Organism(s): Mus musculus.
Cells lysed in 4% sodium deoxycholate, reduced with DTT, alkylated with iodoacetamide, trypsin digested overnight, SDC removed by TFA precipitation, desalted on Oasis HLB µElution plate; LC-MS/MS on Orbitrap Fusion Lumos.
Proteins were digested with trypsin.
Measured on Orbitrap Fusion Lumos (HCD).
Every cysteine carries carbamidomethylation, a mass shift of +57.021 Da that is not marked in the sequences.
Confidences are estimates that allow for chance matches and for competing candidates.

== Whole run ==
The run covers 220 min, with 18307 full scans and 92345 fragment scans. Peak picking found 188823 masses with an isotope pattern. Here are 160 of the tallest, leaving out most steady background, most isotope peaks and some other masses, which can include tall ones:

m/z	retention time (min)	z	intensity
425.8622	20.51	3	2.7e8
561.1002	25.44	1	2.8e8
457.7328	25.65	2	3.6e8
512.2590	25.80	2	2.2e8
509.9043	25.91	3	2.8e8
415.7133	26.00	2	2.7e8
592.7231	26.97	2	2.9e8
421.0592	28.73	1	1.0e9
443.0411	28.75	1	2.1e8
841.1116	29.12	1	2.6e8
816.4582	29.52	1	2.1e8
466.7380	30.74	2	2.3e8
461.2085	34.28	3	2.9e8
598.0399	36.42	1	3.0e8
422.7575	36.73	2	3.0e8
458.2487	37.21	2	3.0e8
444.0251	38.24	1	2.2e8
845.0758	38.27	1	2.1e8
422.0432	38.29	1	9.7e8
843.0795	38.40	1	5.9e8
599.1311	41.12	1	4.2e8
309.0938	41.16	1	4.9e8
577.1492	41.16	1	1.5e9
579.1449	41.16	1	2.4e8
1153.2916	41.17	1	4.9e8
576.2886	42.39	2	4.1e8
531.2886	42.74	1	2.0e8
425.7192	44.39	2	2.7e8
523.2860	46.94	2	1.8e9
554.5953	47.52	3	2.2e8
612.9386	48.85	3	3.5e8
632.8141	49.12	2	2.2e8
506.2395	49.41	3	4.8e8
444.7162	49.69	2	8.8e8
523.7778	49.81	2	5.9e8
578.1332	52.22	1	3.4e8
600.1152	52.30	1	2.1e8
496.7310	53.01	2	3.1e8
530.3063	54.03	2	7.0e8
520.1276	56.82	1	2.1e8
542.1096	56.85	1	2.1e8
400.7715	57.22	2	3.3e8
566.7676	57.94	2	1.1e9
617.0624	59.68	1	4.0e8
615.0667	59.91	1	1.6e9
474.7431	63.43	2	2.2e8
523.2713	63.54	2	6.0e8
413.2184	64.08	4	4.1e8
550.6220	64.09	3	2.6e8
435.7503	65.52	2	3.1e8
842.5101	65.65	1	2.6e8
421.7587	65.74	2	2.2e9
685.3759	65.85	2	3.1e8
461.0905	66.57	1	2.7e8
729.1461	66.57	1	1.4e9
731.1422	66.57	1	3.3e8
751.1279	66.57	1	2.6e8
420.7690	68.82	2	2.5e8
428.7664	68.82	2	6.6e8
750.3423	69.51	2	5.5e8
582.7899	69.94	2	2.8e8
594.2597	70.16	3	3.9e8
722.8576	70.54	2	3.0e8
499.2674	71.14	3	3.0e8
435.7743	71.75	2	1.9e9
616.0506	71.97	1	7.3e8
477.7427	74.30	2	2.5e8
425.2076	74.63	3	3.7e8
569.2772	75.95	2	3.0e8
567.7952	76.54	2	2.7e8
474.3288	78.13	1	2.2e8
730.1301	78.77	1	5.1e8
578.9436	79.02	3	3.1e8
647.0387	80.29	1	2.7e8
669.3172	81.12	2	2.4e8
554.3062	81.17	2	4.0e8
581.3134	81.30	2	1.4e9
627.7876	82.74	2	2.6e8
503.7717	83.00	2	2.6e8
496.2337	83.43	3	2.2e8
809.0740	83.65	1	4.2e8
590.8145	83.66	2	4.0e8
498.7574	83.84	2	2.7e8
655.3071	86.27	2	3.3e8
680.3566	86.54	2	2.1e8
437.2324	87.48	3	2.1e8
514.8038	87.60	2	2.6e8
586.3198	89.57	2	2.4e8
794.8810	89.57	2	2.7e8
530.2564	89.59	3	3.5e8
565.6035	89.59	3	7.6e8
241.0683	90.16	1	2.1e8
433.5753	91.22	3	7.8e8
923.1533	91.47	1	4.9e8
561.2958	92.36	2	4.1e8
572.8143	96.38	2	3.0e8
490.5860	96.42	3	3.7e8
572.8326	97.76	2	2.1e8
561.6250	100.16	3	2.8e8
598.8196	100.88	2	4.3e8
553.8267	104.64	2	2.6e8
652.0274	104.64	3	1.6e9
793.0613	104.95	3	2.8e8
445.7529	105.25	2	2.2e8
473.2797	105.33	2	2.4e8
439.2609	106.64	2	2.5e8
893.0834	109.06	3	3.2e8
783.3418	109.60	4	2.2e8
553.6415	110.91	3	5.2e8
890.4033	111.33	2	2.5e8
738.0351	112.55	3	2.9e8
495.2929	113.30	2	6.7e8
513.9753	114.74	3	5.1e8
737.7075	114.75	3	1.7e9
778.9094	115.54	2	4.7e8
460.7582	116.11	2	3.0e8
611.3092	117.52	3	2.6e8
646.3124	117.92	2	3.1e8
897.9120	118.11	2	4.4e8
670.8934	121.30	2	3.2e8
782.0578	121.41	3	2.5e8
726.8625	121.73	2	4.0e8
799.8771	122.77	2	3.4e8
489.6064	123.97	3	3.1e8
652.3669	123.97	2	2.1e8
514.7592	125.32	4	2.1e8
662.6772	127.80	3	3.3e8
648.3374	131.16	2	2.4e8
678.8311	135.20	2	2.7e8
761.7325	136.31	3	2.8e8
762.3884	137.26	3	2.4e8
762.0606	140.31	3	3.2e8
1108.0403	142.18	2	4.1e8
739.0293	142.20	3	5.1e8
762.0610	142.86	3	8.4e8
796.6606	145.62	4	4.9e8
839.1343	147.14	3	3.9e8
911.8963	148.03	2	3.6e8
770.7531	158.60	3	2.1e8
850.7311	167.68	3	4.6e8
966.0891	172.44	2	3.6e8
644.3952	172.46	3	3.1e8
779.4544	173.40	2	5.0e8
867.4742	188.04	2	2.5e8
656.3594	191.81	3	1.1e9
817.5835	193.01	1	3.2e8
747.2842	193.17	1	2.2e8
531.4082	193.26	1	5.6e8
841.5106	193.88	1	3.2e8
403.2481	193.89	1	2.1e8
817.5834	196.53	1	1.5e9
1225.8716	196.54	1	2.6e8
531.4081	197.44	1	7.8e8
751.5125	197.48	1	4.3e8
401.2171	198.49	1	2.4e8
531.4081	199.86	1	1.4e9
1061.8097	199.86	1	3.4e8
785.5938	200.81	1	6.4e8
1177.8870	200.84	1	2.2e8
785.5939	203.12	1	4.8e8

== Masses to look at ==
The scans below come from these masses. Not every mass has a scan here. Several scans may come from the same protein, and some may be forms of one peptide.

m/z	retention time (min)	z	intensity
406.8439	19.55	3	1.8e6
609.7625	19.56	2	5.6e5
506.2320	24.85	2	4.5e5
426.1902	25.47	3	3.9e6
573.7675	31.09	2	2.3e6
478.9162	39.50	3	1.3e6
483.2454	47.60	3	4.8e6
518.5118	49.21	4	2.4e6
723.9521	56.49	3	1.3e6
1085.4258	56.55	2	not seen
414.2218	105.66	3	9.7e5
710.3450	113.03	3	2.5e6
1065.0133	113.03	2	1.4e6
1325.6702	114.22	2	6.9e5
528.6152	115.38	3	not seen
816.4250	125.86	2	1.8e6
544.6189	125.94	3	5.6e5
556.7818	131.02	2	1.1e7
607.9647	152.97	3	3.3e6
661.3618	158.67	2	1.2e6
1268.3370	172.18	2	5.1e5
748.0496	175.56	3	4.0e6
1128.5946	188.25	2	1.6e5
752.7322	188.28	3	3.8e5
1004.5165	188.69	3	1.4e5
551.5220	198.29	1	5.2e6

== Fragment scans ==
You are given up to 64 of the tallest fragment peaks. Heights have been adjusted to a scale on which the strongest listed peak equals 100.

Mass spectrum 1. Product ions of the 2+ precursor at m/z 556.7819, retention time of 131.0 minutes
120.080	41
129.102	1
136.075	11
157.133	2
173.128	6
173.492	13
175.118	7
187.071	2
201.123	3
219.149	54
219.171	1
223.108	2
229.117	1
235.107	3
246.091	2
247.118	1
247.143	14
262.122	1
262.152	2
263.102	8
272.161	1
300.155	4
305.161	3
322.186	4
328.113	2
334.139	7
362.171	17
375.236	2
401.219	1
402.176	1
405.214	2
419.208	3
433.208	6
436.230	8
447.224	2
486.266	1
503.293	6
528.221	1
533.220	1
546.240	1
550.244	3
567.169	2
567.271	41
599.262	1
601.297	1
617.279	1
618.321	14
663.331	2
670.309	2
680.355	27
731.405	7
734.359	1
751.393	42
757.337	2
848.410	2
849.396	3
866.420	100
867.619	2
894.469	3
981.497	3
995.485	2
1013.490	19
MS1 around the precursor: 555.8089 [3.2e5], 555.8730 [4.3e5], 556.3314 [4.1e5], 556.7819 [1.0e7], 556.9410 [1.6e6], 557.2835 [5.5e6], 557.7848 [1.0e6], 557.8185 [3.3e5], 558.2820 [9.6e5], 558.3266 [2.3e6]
Fragment annotation:
m/z 120.080: immonium F
m/z 175.118: y1
m/z 187.071: int. DA
m/z 219.149: a2
m/z 235.107: int. FD-CO
m/z 246.091: int. MN
m/z 247.143: b2
m/z 263.102: int. FD
m/z 300.155: int. DAI
m/z 305.161: y2-NH3
m/z 322.186: y2
m/z 334.139: int. FDA
m/z 362.171: b3
m/z 405.214: a4
m/z 419.208: y3-NH3
m/z 433.208: b4
m/z 436.230: y3
m/z 447.224: int. FDAI
m/z 550.244: y4-NH3
m/z 567.271: y4
m/z 663.331: y5-NH3
m/z 680.355: y5
m/z 734.359: y6-NH3
m/z 751.393: y6
m/z 848.410: y7-H2O
m/z 849.396: y7-NH3
m/z 866.420: y7
m/z 995.485: y8-H2O
m/z 1013.490: y8
Best match: VFDAIMNFR (0.99)

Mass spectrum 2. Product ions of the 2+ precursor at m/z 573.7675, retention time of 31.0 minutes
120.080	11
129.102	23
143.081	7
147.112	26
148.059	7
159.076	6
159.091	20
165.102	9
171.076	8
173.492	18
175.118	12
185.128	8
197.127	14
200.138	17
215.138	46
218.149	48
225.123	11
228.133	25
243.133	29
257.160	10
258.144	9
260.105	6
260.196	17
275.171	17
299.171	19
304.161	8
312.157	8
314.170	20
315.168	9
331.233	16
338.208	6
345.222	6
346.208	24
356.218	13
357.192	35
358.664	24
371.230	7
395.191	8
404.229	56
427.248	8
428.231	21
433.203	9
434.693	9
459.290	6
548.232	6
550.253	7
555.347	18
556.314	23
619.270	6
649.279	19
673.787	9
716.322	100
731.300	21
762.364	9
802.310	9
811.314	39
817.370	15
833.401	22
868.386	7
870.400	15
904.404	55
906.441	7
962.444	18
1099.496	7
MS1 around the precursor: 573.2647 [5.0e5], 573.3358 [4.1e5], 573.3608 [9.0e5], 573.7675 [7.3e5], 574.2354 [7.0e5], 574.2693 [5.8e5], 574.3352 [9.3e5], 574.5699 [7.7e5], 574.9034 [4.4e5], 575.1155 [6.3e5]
Fragment annotation:
m/z 148.059: y1
m/z 215.138: a2
m/z 225.123: b2-H2O
m/z 243.133: b2
m/z 312.157: b3-H2O
m/z 358.664: y6 2+
m/z 619.270: y5
m/z 716.322: y6
m/z 817.370: y7
m/z 904.404: y8
Best match: ELSTPERGEE (0.98)

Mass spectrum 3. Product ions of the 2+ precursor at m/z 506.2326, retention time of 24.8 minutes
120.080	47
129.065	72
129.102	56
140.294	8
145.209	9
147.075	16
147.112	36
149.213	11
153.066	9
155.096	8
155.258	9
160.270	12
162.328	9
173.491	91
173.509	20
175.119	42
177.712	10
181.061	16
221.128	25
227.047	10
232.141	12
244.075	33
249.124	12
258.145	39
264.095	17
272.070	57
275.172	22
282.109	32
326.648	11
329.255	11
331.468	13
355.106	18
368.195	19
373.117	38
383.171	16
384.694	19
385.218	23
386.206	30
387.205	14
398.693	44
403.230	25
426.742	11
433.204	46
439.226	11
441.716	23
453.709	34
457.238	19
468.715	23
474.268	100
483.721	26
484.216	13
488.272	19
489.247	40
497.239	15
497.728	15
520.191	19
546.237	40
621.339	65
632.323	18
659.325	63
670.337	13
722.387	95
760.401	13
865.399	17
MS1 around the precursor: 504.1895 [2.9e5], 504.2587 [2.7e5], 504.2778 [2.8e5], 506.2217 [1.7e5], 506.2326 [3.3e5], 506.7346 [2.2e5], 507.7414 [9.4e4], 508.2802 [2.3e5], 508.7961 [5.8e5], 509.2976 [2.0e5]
Fragment annotation:
m/z 120.080: immonium F
m/z 129.102: y1-H2O
m/z 147.112: y1
m/z 258.145: y2-NH3
m/z 272.070: b2-H2O
m/z 275.172: y2
m/z 373.117: b3-H2O
m/z 385.218: y3-H2O
m/z 386.206: y3-NH3
m/z 403.230: y3
m/z 433.204: y7-NH3 2+
m/z 441.716: y7 2+
m/z 457.238: y4-NH3
m/z 474.268: y4
m/z 497.728: parent-NH3 2+
m/z 520.191: b4-H2O
m/z 621.339: y5
m/z 722.387: y6
m/z 865.399: y7-NH3
Best match: ECTFAQQK (0.99)

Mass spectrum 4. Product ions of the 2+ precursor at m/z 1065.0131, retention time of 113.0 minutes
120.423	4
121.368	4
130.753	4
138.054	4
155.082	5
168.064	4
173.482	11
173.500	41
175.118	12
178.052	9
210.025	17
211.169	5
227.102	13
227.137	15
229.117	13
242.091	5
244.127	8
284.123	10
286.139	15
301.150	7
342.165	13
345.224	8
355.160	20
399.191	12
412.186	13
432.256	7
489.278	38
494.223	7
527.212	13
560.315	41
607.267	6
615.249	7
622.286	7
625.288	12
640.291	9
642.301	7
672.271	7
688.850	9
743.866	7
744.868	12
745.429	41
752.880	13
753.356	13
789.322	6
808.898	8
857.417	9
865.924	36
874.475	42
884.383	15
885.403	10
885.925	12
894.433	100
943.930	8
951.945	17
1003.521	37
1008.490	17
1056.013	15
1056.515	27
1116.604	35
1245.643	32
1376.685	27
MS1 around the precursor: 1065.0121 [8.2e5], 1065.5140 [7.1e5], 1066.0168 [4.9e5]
Fragment annotation:
m/z 155.082: int. GP
m/z 175.118: y1
m/z 227.102: int. PE
m/z 227.137: b2
m/z 229.117: int. LD
m/z 284.123: int. GPE
m/z 286.139: int. LDG
m/z 342.165: b3
m/z 345.224: y3
m/z 355.160: int. PEQ
m/z 399.191: b4
m/z 412.186: int. GPEQ
m/z 432.256: y4
m/z 489.278: y5
m/z 560.315: y6
m/z 607.267: b6-H2O
m/z 615.249: int. PEQME
m/z 625.288: b6
m/z 688.850: y13 2+
m/z 743.866: y14-H2O 2+
m/z 745.429: y8
m/z 752.880: y14 2+
m/z 857.417: y16-NH3 2+
m/z 865.924: y16 2+
m/z 874.475: y9
m/z 884.383: b8
m/z 885.925: y17-NH3 2+
m/z 894.433: y17 2+
m/z 951.945: y18 2+
m/z 1003.521: y10
m/z 1008.490: y19 2+
m/z 1056.013: parent-H2O 2+
m/z 1056.515: parent-H2O 2+ 13C
m/z 1116.604: y11
m/z 1245.643: y12
m/z 1376.685: y13
Best match: [Acetyl]-ALDGPEQMELEEGKAGSGLR (0.99)

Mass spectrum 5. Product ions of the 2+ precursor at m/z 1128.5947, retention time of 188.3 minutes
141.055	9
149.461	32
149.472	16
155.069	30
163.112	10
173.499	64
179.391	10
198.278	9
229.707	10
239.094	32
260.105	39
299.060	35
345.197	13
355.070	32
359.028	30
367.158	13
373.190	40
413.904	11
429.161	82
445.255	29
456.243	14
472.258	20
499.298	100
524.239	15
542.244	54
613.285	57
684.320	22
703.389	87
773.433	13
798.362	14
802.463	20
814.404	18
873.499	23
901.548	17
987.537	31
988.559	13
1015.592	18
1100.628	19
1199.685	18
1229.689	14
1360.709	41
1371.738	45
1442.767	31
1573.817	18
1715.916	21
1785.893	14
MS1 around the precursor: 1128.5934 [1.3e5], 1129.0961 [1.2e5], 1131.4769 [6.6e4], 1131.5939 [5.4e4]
Fragment annotation:
m/z 260.105: b3
m/z 345.197: a4
m/z 373.190: b4
m/z 456.243: int. LVQD
m/z 472.258: b5
m/z 499.298: y4
m/z 703.389: y6
m/z 802.463: y7
m/z 814.404: b8
m/z 873.499: y8
m/z 987.537: y9
m/z 1100.628: y10
m/z 1199.685: y11
m/z 1371.738: y13
m/z 1442.767: y14
Best match: GAMLVQDVAGDVLNAVGFPLNR (0.99)

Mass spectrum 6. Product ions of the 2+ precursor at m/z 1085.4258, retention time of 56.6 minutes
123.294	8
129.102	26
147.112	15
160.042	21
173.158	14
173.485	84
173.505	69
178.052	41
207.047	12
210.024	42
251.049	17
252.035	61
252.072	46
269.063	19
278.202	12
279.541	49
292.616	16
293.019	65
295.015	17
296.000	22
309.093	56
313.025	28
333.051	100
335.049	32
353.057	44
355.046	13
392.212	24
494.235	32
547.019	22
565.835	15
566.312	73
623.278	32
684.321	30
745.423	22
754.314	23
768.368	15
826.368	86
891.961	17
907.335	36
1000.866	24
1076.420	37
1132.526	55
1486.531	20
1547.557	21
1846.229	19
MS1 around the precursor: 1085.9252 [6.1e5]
Fragment annotation:
m/z 129.102: y1-H2O
m/z 147.112: y1
m/z 392.212: y4
m/z 494.235: b5
m/z 623.278: b6
m/z 684.321: y6
m/z 754.314: b7
m/z 907.335: y15 2+
m/z 1076.420: parent-H2O 2+
m/z 1486.531: b13
m/z 1547.557: y13
Best match: GLGEHEMDEDEEDYESSAK (0.90)

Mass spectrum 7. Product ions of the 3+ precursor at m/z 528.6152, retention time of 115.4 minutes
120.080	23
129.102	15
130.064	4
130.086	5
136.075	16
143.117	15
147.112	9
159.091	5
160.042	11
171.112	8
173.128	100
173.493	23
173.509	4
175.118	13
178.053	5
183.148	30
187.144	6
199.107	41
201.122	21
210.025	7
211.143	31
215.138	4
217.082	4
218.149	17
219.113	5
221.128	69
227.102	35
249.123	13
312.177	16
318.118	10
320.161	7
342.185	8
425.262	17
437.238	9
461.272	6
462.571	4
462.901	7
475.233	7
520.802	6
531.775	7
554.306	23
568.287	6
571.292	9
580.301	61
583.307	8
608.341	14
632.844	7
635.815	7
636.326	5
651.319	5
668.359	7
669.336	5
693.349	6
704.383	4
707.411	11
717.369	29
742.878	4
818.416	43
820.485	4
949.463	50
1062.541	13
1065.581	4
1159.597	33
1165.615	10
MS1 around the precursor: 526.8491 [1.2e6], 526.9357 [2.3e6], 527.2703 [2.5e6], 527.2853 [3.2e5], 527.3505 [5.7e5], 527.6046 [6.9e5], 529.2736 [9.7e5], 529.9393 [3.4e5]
Fragment annotation:
m/z 120.080: immonium F
m/z 129.102: y1-H2O
m/z 130.086: y1-NH3
m/z 147.112: y1
m/z 201.122: y2-NH3
m/z 218.149: y2
m/z 221.128: a2
m/z 249.123: b2
m/z 320.161: b3
m/z 461.272: y4
m/z 583.307: y10 2+
m/z 608.341: y5
m/z 632.844: y11 2+
m/z 668.359: y12 2+
m/z 707.411: y6
m/z 820.485: y7
m/z 1165.615: y10
Best match: TFAVTDELVFKDAK (0.99)
Probable co-eluting peptide: SLPEPLMTYELHR/3 at m/z 529.27, with y1 175.118, y2 312.177, y3 425.262, y4 554.306, y5 717.369, y6 818.416, y8 1062.541, y9 1159.597

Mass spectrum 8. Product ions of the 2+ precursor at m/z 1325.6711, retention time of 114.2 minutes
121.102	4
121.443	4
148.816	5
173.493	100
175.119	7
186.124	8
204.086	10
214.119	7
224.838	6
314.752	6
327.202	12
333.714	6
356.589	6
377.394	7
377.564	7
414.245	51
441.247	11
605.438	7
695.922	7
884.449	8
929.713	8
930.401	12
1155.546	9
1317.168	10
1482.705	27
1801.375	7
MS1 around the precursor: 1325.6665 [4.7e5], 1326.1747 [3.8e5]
Fragment annotation: no ion series assigned
Best match: no confident match

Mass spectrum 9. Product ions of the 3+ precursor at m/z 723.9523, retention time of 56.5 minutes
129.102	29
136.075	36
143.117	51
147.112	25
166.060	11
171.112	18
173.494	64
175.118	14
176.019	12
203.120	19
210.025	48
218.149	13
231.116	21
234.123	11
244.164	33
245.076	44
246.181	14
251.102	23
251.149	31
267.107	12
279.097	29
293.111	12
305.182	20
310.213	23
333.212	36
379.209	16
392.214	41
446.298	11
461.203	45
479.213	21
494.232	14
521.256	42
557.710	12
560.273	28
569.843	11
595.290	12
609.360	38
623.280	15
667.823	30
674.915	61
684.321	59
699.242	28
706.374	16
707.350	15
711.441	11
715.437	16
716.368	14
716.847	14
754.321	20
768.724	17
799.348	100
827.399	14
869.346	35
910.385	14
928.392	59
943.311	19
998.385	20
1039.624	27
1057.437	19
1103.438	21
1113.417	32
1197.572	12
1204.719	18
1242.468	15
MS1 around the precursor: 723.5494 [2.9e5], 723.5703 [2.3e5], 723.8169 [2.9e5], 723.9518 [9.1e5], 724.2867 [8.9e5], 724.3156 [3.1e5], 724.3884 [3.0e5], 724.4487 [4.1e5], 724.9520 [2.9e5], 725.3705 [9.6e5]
Same neutral mass as scan 6, in a different charge state and at about the same time. Recurring here: scan 6's b5, b6, b7, y1, y4 and y6.
Fragment annotation:
m/z 129.102: y1-H2O
m/z 136.075: immonium Y
m/z 143.117: a2
m/z 147.112: y1
m/z 171.112: b2
m/z 218.149: y2
m/z 305.182: y3
m/z 392.214: y4
m/z 494.232: b5
m/z 521.256: y5
m/z 623.280: b6
m/z 684.321: y6
m/z 754.321: b7
m/z 799.348: y7
m/z 869.346: b8
m/z 910.385: y8-H2O
m/z 928.392: y8
m/z 998.385: b9
m/z 1057.437: y9
m/z 1113.417: b10
m/z 1242.468: b11
Best match: GLGEHEMDEDEEDYESSAK (0.99)

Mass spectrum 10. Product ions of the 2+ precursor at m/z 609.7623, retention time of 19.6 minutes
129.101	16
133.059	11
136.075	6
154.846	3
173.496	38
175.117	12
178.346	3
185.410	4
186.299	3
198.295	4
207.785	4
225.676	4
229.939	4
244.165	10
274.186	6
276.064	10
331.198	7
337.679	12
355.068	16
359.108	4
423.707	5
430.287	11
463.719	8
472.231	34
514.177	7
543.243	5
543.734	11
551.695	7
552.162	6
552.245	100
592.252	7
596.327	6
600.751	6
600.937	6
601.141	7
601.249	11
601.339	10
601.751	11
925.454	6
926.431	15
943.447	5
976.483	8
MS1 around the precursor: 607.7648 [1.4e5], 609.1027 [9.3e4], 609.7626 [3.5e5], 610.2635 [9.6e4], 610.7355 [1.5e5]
Fragment annotation:
m/z 175.117: y1
m/z 274.186: y2
m/z 276.064: b2
m/z 337.679: y5 2+
m/z 423.707: y7 2+
m/z 430.287: y3
m/z 463.719: y8-NH3 2+
m/z 472.231: y8 2+
m/z 514.177: int. PGDED
m/z 543.243: y9-H2O 2+
m/z 543.734: y9-NH3 2+
m/z 552.245: y9 2+
m/z 600.751: parent-H2O 2+
m/z 601.249: parent-NH3 2+
m/z 601.751: parent-NH3 2+ 13C
m/z 925.454: y8-H2O
m/z 926.431: y8-NH3
m/z 943.447: y8
Best match: DCPGDEDRVR (0.99)

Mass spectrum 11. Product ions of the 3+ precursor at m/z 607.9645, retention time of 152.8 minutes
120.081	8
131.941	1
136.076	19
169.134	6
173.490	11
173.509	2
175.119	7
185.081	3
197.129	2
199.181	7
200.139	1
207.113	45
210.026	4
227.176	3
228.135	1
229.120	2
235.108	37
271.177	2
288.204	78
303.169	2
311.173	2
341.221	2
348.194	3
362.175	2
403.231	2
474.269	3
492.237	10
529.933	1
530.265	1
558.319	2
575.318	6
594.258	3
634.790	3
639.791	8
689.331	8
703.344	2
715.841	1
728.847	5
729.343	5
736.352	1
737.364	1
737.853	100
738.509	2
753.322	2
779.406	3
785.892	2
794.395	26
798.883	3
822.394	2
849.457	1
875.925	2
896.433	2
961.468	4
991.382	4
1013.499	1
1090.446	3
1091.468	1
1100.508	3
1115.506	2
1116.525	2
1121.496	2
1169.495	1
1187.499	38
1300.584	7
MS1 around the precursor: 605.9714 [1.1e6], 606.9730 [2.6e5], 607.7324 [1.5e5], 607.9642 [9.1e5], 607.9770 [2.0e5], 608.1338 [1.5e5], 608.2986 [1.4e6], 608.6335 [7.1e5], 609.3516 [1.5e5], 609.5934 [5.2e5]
Fragment annotation:
m/z 120.081: immonium F
m/z 136.076: immonium Y
m/z 169.134: int. PV-CO
m/z 175.119: y1
m/z 197.129: int. PV
m/z 207.113: a2
m/z 229.120: int. DL
m/z 235.108: b2
m/z 271.177: y2-NH3
m/z 288.204: y2
m/z 311.173: int. PVN
m/z 348.194: b3
m/z 403.231: y3
m/z 474.269: y4
m/z 492.237: y13 3+
m/z 529.933: y14 3+
m/z 530.265: y14 3+ 13C
m/z 575.318: y5
m/z 639.791: y11 2+
m/z 689.331: y12 2+
m/z 728.847: y13-H2O 2+
m/z 729.343: y13-NH3 2+
m/z 737.853: y13 2+
m/z 779.406: y7
m/z 794.395: y14 2+
m/z 875.925: y15 2+
m/z 1013.499: y9
m/z 1100.508: b10
Best match: AYLPVNESFGFTADLR with a sodium ion in place of a proton (+21.982 Da) (unlocalised) (0.90)

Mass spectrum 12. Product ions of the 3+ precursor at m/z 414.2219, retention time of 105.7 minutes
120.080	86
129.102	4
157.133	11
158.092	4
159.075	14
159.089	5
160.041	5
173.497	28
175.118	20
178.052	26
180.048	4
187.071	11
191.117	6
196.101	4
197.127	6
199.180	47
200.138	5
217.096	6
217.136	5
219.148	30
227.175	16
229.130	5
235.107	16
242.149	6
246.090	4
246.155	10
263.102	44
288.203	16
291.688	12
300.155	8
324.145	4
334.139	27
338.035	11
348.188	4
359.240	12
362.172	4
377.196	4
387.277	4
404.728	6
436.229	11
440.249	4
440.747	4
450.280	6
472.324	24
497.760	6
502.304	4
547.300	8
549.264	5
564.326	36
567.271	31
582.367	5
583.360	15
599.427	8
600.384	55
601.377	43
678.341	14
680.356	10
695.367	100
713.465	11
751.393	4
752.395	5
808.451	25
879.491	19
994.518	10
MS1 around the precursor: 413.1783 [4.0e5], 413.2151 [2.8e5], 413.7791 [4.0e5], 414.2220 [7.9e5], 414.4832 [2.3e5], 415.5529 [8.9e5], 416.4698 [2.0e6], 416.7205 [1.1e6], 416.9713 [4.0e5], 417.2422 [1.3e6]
Relative to scan 1, this peptide measures about 128.09 Da heavier. Shared peaks include scan 1's b3. Moved by the same mass: scan 1's y2 to 450.280 (y3 here), y3 to 564.326 (y4 here), y4 to 695.367 (y5 here), y5 to 808.451 (y6 here), y6 to 879.491 (y7 here).
Fragment annotation:
m/z 120.080: immonium F
m/z 129.102: y1-H2O
m/z 219.148: a2
m/z 300.155: int. DAI
m/z 334.139: int. FDA
m/z 348.188: y5 2+
m/z 362.172: b3
m/z 404.728: y6 2+
m/z 440.249: y7 2+
m/z 440.747: y7 2+ 13C
m/z 450.280: y3
m/z 497.760: y8 2+
m/z 547.300: y4-NH3
m/z 549.264: int. MNFR
m/z 564.326: y4
m/z 678.341: y5-NH3
m/z 695.367: y5
m/z 808.451: y6
m/z 879.491: y7
m/z 994.518: y8
Best match: VFDAIMNFRK (0.99)

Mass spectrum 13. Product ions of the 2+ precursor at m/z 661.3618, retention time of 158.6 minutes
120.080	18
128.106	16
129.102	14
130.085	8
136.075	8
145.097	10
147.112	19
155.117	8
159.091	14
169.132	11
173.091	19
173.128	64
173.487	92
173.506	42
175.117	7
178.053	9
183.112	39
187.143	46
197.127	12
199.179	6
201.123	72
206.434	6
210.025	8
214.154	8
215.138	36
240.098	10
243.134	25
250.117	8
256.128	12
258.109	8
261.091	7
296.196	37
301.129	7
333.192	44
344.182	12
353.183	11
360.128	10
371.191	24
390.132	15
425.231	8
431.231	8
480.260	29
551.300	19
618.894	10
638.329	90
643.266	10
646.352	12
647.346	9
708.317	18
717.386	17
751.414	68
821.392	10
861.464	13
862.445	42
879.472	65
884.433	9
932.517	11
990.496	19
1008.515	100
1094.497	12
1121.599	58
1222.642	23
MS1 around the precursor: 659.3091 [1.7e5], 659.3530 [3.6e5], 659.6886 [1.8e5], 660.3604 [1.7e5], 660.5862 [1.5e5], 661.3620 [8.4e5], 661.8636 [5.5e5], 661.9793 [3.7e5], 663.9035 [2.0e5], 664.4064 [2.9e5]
Fragment annotation:
m/z 120.080: immonium F
m/z 129.102: y1-H2O
m/z 130.085: y1-NH3
m/z 147.112: y1
m/z 159.091: immonium W
m/z 173.128: a2
m/z 183.112: b2-H2O
m/z 187.143: int. TL-CO
m/z 197.127: int. TL-H2O
m/z 201.123: b2
m/z 215.138: int. TL
m/z 240.098: int. EQ-H2O
m/z 243.134: int. LE
m/z 258.109: int. EQ
m/z 296.196: b3-H2O
m/z 333.192: y2
m/z 344.182: int. TLE
m/z 353.183: int. LEQ-H2O
m/z 371.191: int. LEQ
m/z 431.231: y7-H2O 2+
m/z 480.260: y3
m/z 551.300: y4
m/z 638.329: y5
m/z 751.414: y6
m/z 861.464: y7-H2O
m/z 862.445: y7-NH3
m/z 879.472: y7
m/z 990.496: y8-H2O
m/z 1008.515: y8
m/z 1121.599: y9
m/z 1222.642: y10
Best match: VTLEQISAFWK (0.99)

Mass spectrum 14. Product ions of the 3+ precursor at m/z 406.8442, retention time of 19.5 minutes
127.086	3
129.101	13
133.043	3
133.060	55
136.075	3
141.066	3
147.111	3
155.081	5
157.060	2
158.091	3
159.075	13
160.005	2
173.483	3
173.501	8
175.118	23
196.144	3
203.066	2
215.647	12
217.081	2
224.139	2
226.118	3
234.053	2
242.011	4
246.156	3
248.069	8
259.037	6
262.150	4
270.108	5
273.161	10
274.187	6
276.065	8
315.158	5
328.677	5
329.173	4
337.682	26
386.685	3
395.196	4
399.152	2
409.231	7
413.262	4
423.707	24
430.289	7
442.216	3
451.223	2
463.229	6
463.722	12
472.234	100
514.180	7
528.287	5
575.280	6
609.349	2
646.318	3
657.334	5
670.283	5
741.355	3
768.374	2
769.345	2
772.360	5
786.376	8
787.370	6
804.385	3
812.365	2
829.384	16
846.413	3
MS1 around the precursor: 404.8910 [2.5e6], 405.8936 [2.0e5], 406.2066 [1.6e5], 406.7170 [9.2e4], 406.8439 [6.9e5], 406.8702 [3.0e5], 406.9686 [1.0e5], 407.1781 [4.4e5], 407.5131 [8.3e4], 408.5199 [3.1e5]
Same neutral mass as scan 10, at another charge and at about the same time. The peaks in common include that scan's b2, y1, y2, y3, y5 2+, y7 2+ and y8 2+.
Fragment annotation:
m/z 127.086: int. PG-CO
m/z 133.043: immonium C(cam)
m/z 155.081: int. PG
m/z 158.091: y1-NH3
m/z 175.118: y1
m/z 215.647: y3 2+
m/z 248.069: a2
m/z 270.108: int. PGD
m/z 273.161: y4 2+
m/z 274.187: y2
m/z 276.065: b2
m/z 315.158: y8 3+
m/z 328.677: y5-H2O 2+
m/z 329.173: y5-NH3 2+
m/z 337.682: y5 2+
m/z 386.685: y6-NH3 2+
m/z 395.196: y6 2+
m/z 399.152: int. PGDE
m/z 413.262: y3-NH3
m/z 423.707: y7 2+
m/z 430.289: y3
m/z 463.229: y8-H2O 2+
m/z 463.722: y8-NH3 2+
m/z 472.234: y8 2+
m/z 514.180: int. PGDED
m/z 528.287: y4-NH3
m/z 657.334: y5-NH3
m/z 670.283: int. PGDEDR
m/z 772.360: y6-NH3
m/z 829.384: y7-NH3
m/z 846.413: y7
Best match: DCPGDEDRVR (0.99)

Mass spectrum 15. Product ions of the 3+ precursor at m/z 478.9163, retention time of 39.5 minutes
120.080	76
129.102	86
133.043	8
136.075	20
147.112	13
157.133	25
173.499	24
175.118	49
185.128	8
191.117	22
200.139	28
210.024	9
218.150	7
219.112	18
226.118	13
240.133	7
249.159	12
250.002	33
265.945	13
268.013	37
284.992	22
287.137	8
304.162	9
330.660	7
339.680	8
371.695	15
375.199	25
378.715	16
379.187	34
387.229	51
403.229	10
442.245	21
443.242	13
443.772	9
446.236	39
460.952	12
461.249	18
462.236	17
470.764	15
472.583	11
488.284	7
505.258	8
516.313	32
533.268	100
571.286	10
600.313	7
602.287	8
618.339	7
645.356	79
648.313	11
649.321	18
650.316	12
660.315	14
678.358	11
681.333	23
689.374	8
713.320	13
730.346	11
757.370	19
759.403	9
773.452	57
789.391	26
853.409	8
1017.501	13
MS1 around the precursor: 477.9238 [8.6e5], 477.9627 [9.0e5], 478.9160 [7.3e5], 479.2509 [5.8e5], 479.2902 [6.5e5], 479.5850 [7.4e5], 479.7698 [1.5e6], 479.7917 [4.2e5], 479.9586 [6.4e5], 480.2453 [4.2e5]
Fragment annotation:
m/z 120.080: immonium F
m/z 175.118: y1
m/z 191.117: a2
m/z 219.112: b2
m/z 287.137: y2-NH3
m/z 304.162: y2
m/z 375.199: y3
m/z 446.236: y4
m/z 533.268: y5
m/z 789.391: b8
m/z 1017.501: y10
Best match: FAAKGEGQLSAAER (0.99)

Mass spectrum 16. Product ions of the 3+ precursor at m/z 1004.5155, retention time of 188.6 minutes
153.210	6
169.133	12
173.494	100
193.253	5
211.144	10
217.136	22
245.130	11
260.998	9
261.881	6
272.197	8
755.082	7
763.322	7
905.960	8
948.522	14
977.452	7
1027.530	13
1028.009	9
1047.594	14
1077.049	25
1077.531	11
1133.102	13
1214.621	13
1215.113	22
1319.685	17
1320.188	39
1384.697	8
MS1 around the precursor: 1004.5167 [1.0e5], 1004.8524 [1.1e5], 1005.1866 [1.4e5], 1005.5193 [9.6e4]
Fragment annotation:
m/z 217.136: a2
m/z 245.130: b2
m/z 905.960: y16 2+
m/z 948.522: y9
m/z 1047.594: y10
m/z 1133.102: y20 2+
m/z 1214.621: y21 2+
m/z 1215.113: y21 2+ 13C
m/z 1319.685: y23 2+
m/z 1320.188: y23 2+ 13C
Best match: LMEPIYLVEIQCPEQVVGGIYGVLNR plus a sodium ion in place of a proton (+21.982 Da), site not determined (0.40)

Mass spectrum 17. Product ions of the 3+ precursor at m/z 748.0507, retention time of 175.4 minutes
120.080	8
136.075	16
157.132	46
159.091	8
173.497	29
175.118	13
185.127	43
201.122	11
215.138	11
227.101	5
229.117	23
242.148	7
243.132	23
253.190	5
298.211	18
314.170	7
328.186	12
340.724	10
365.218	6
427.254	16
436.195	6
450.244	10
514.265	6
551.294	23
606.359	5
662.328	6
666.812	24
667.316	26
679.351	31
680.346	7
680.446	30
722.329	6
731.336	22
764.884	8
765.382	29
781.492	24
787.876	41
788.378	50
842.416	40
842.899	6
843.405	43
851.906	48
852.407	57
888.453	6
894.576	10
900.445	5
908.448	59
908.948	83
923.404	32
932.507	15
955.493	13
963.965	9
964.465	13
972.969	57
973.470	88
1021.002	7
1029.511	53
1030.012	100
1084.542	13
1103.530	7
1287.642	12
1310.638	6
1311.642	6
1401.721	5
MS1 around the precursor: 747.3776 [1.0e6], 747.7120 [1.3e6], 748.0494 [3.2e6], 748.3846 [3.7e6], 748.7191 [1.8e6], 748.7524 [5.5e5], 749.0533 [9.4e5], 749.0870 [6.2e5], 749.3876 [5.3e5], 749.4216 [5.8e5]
Fragment annotation:
m/z 120.080: immonium F
m/z 136.075: immonium Y
m/z 157.132: a2
m/z 175.118: y1
m/z 185.127: b2
m/z 215.138: int. LE-CO
m/z 227.101: int. PE
m/z 242.148: int. LQ
m/z 243.132: int. LE
m/z 298.211: b3
m/z 427.254: b4
m/z 450.244: y3
m/z 551.294: y4
m/z 662.328: y5-NH3
m/z 679.351: y5
m/z 722.329: y11-H2O 2+
m/z 731.336: y11 2+
m/z 787.876: y12 2+
m/z 788.378: y12 2+ 13C
m/z 842.416: y6
m/z 842.899: y13-H2O 2+
m/z 851.906: y13 2+
m/z 852.407: y13 2+ 13C
m/z 908.448: y14 2+
m/z 908.948: y14 2+ 13C
m/z 932.507: b8
m/z 955.493: y7
m/z 963.965: y15-H2O 2+
m/z 964.465: y15-NH3 2+
m/z 972.969: y15 2+
m/z 973.470: y15 2+ 13C
m/z 1021.002: y16-NH3 2+
m/z 1029.511: y16 2+
m/z 1030.012: y16 2+ 13C
m/z 1084.542: y8
m/z 1287.642: b11
m/z 1310.638: y10
m/z 1311.642: y10 13C
Best match: ALLELQLEPEELYQTFQR, carrying a sodium ion in place of a proton (+21.982 Da) at an undetermined site (0.45); alternatively ALLELQLEPEEIYQTFQR + a sodium ion in place of a proton (+21.982 Da) (site open) (0.45)

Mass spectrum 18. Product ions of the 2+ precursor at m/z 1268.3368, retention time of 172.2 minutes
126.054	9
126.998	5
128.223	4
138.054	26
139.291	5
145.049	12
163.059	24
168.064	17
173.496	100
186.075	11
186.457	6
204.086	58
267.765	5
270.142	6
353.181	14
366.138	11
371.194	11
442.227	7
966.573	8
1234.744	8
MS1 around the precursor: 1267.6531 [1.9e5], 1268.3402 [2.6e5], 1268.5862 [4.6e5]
Fragment annotation: no ion series assigned
Best match: unidentified

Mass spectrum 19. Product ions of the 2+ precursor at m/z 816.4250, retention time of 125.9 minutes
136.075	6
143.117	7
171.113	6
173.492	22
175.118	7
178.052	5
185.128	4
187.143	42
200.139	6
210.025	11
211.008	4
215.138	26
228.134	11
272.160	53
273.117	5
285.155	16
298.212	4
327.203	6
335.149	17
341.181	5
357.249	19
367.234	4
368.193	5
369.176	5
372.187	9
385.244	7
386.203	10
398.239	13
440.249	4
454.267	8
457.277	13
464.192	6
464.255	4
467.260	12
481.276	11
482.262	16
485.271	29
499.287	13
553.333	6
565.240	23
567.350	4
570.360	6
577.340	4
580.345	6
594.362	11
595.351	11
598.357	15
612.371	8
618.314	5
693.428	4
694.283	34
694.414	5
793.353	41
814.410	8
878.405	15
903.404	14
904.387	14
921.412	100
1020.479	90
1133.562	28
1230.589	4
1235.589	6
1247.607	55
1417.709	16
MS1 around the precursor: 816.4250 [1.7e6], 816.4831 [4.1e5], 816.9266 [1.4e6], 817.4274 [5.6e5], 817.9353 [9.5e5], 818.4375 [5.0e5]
Fragment annotation:
m/z 143.117: int. LG-CO
m/z 171.113: int. LG
m/z 175.118: y1
m/z 187.143: a2
m/z 200.139: int. IN-CO
m/z 215.138: b2
m/z 228.134: int. IN
m/z 272.160: b3
m/z 285.155: int. GIN
m/z 327.203: int. NLV
m/z 335.149: y2
m/z 357.249: a4
m/z 367.234: b4-H2O
m/z 385.244: b4
m/z 398.239: int. LGIN
m/z 464.192: y3
m/z 481.276: b5-H2O
m/z 482.262: b5-NH3
m/z 499.287: b5
m/z 565.240: y4
m/z 594.362: b6-H2O
m/z 595.351: b6-NH3
m/z 612.371: b6
m/z 693.428: b7-H2O
m/z 694.283: y5
m/z 694.414: b7-NH3
m/z 793.353: y6
m/z 903.404: y7-H2O
m/z 904.387: y7-NH3
m/z 921.412: y7
m/z 1020.479: y8
m/z 1133.562: y9
m/z 1247.607: y10
m/z 1417.709: y12
Best match: TLGINLVQVETECR (0.99)

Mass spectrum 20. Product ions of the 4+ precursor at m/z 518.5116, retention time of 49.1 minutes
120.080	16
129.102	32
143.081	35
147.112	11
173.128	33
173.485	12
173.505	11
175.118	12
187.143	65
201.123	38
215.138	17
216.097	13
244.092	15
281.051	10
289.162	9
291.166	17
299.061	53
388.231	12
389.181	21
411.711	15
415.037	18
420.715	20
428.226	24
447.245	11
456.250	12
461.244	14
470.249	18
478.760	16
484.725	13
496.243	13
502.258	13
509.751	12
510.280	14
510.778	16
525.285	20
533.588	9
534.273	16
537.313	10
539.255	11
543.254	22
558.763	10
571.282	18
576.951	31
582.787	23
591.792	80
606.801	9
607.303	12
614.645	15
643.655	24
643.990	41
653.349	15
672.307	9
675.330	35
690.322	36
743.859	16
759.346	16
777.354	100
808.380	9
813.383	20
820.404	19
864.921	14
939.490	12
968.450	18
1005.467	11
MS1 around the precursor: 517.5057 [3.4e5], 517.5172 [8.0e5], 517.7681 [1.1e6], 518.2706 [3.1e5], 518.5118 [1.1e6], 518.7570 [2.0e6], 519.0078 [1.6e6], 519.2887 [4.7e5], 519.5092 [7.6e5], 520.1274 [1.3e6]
Fragment annotation:
m/z 143.081: b2
m/z 175.118: y1
m/z 289.162: y2
m/z 388.231: y3
m/z 496.243: y12 3+
m/z 525.285: y4
m/z 539.255: y13 3+
m/z 571.282: y9 2+
m/z 576.951: y14 3+
m/z 606.801: y10 2+
m/z 607.303: y10 2+ 13C
m/z 614.645: y15 3+
m/z 643.655: y16 3+
m/z 643.990: y16 3+ 13C
m/z 653.349: y5
m/z 675.330: y11 2+
m/z 743.859: y12 2+
m/z 808.380: y13 2+
m/z 813.383: y6
m/z 864.921: y14 2+
Best match: AASLLEHHASQLCQHVNR (0.99)
Probable co-eluting peptide: TLKGHTDSVQDISFDHSGK/4 at m/z 518.76, with y1 147.112, b2 215.138, y3 291.166, y4 428.226, b5 537.313, y5 543.254, y6 690.322, y7 777.354, b9 939.490, y9 1005.467

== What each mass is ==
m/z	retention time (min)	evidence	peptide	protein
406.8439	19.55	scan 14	DCPGDEDRVR	Ccdc22
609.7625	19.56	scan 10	DCPGDEDRVR	Ccdc22
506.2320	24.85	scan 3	ECTFAQQK	Itga4
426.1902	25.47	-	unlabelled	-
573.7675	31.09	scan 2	ELSTPERGEE	Tex264
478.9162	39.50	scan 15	FAAKGEGQLSAAER	Eef2
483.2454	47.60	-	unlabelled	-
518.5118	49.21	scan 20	AASLLEHHASQLCQHVNR	Ccdc22
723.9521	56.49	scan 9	GLGEHEMDEDEEDYESSAK	Lnpep
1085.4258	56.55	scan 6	GLGEHEMDEDEEDYESSAK	Lnpep
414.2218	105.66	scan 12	VFDAIMNFRK	Eef2
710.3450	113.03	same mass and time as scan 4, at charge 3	[Acetyl]-ALDGPEQMELEEGKAGSGLR	Psmc5
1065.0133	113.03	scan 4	[Acetyl]-ALDGPEQMELEEGKAGSGLR	Psmc5
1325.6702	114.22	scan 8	unlabelled	-
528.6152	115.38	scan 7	TFAVTDELVFKDAK	Ccdc22
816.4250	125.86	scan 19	TLGINLVQVETECR	Ccdc22
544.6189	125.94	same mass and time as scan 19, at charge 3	TLGINLVQVETECR	Ccdc22
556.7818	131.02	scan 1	VFDAIMNFR	Eef2
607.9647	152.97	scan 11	AYLPVNESFGFTADLR with a sodium ion in place of a proton (+21.982 Da); the site is not settled	Eef2
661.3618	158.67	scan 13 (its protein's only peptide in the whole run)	VTLEQISAFWK	Transmembrane protein C16orf54 homolog (Q8C708) (rests on one peptide)
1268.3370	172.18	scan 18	unlabelled	-
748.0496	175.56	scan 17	ALLELQLEPEELYQTFQR, carrying a sodium ion in place of a proton (+21.982 Da) at an undetermined site (I or L uncertain)	Eef2
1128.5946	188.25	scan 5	GAMLVQDVAGDVLNAVGFPLNR	Uncharacterized protein (Q9D927)
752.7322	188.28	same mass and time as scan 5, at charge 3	GAMLVQDVAGDVLNAVGFPLNR	Uncharacterized protein (Q9D927)
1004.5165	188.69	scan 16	LMEPIYLVEIQCPEQVVGGIYGVLNR with a sodium ion in place of a proton (+21.982 Da); the site is not settled (only a guess)	Eef2, if the peptide is right
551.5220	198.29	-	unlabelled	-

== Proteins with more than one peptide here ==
- Scans 1, 11, 12, 15 and 17: 5 peptides of Elongation factor 2 (Eef2, P58252). These scans cover residues 163-180, 236-249, 300-309 and 786-801 of its 858 residues. Scan 16 may belong here too.
- Scans 7, 10, 14, 19 and 20: 4 peptides of Coiled-coil domain-containing protein 22 (Ccdc22, Q9JIG7). These scans cover residues 203-230, 357-370 and 535-548 of its 627 residues.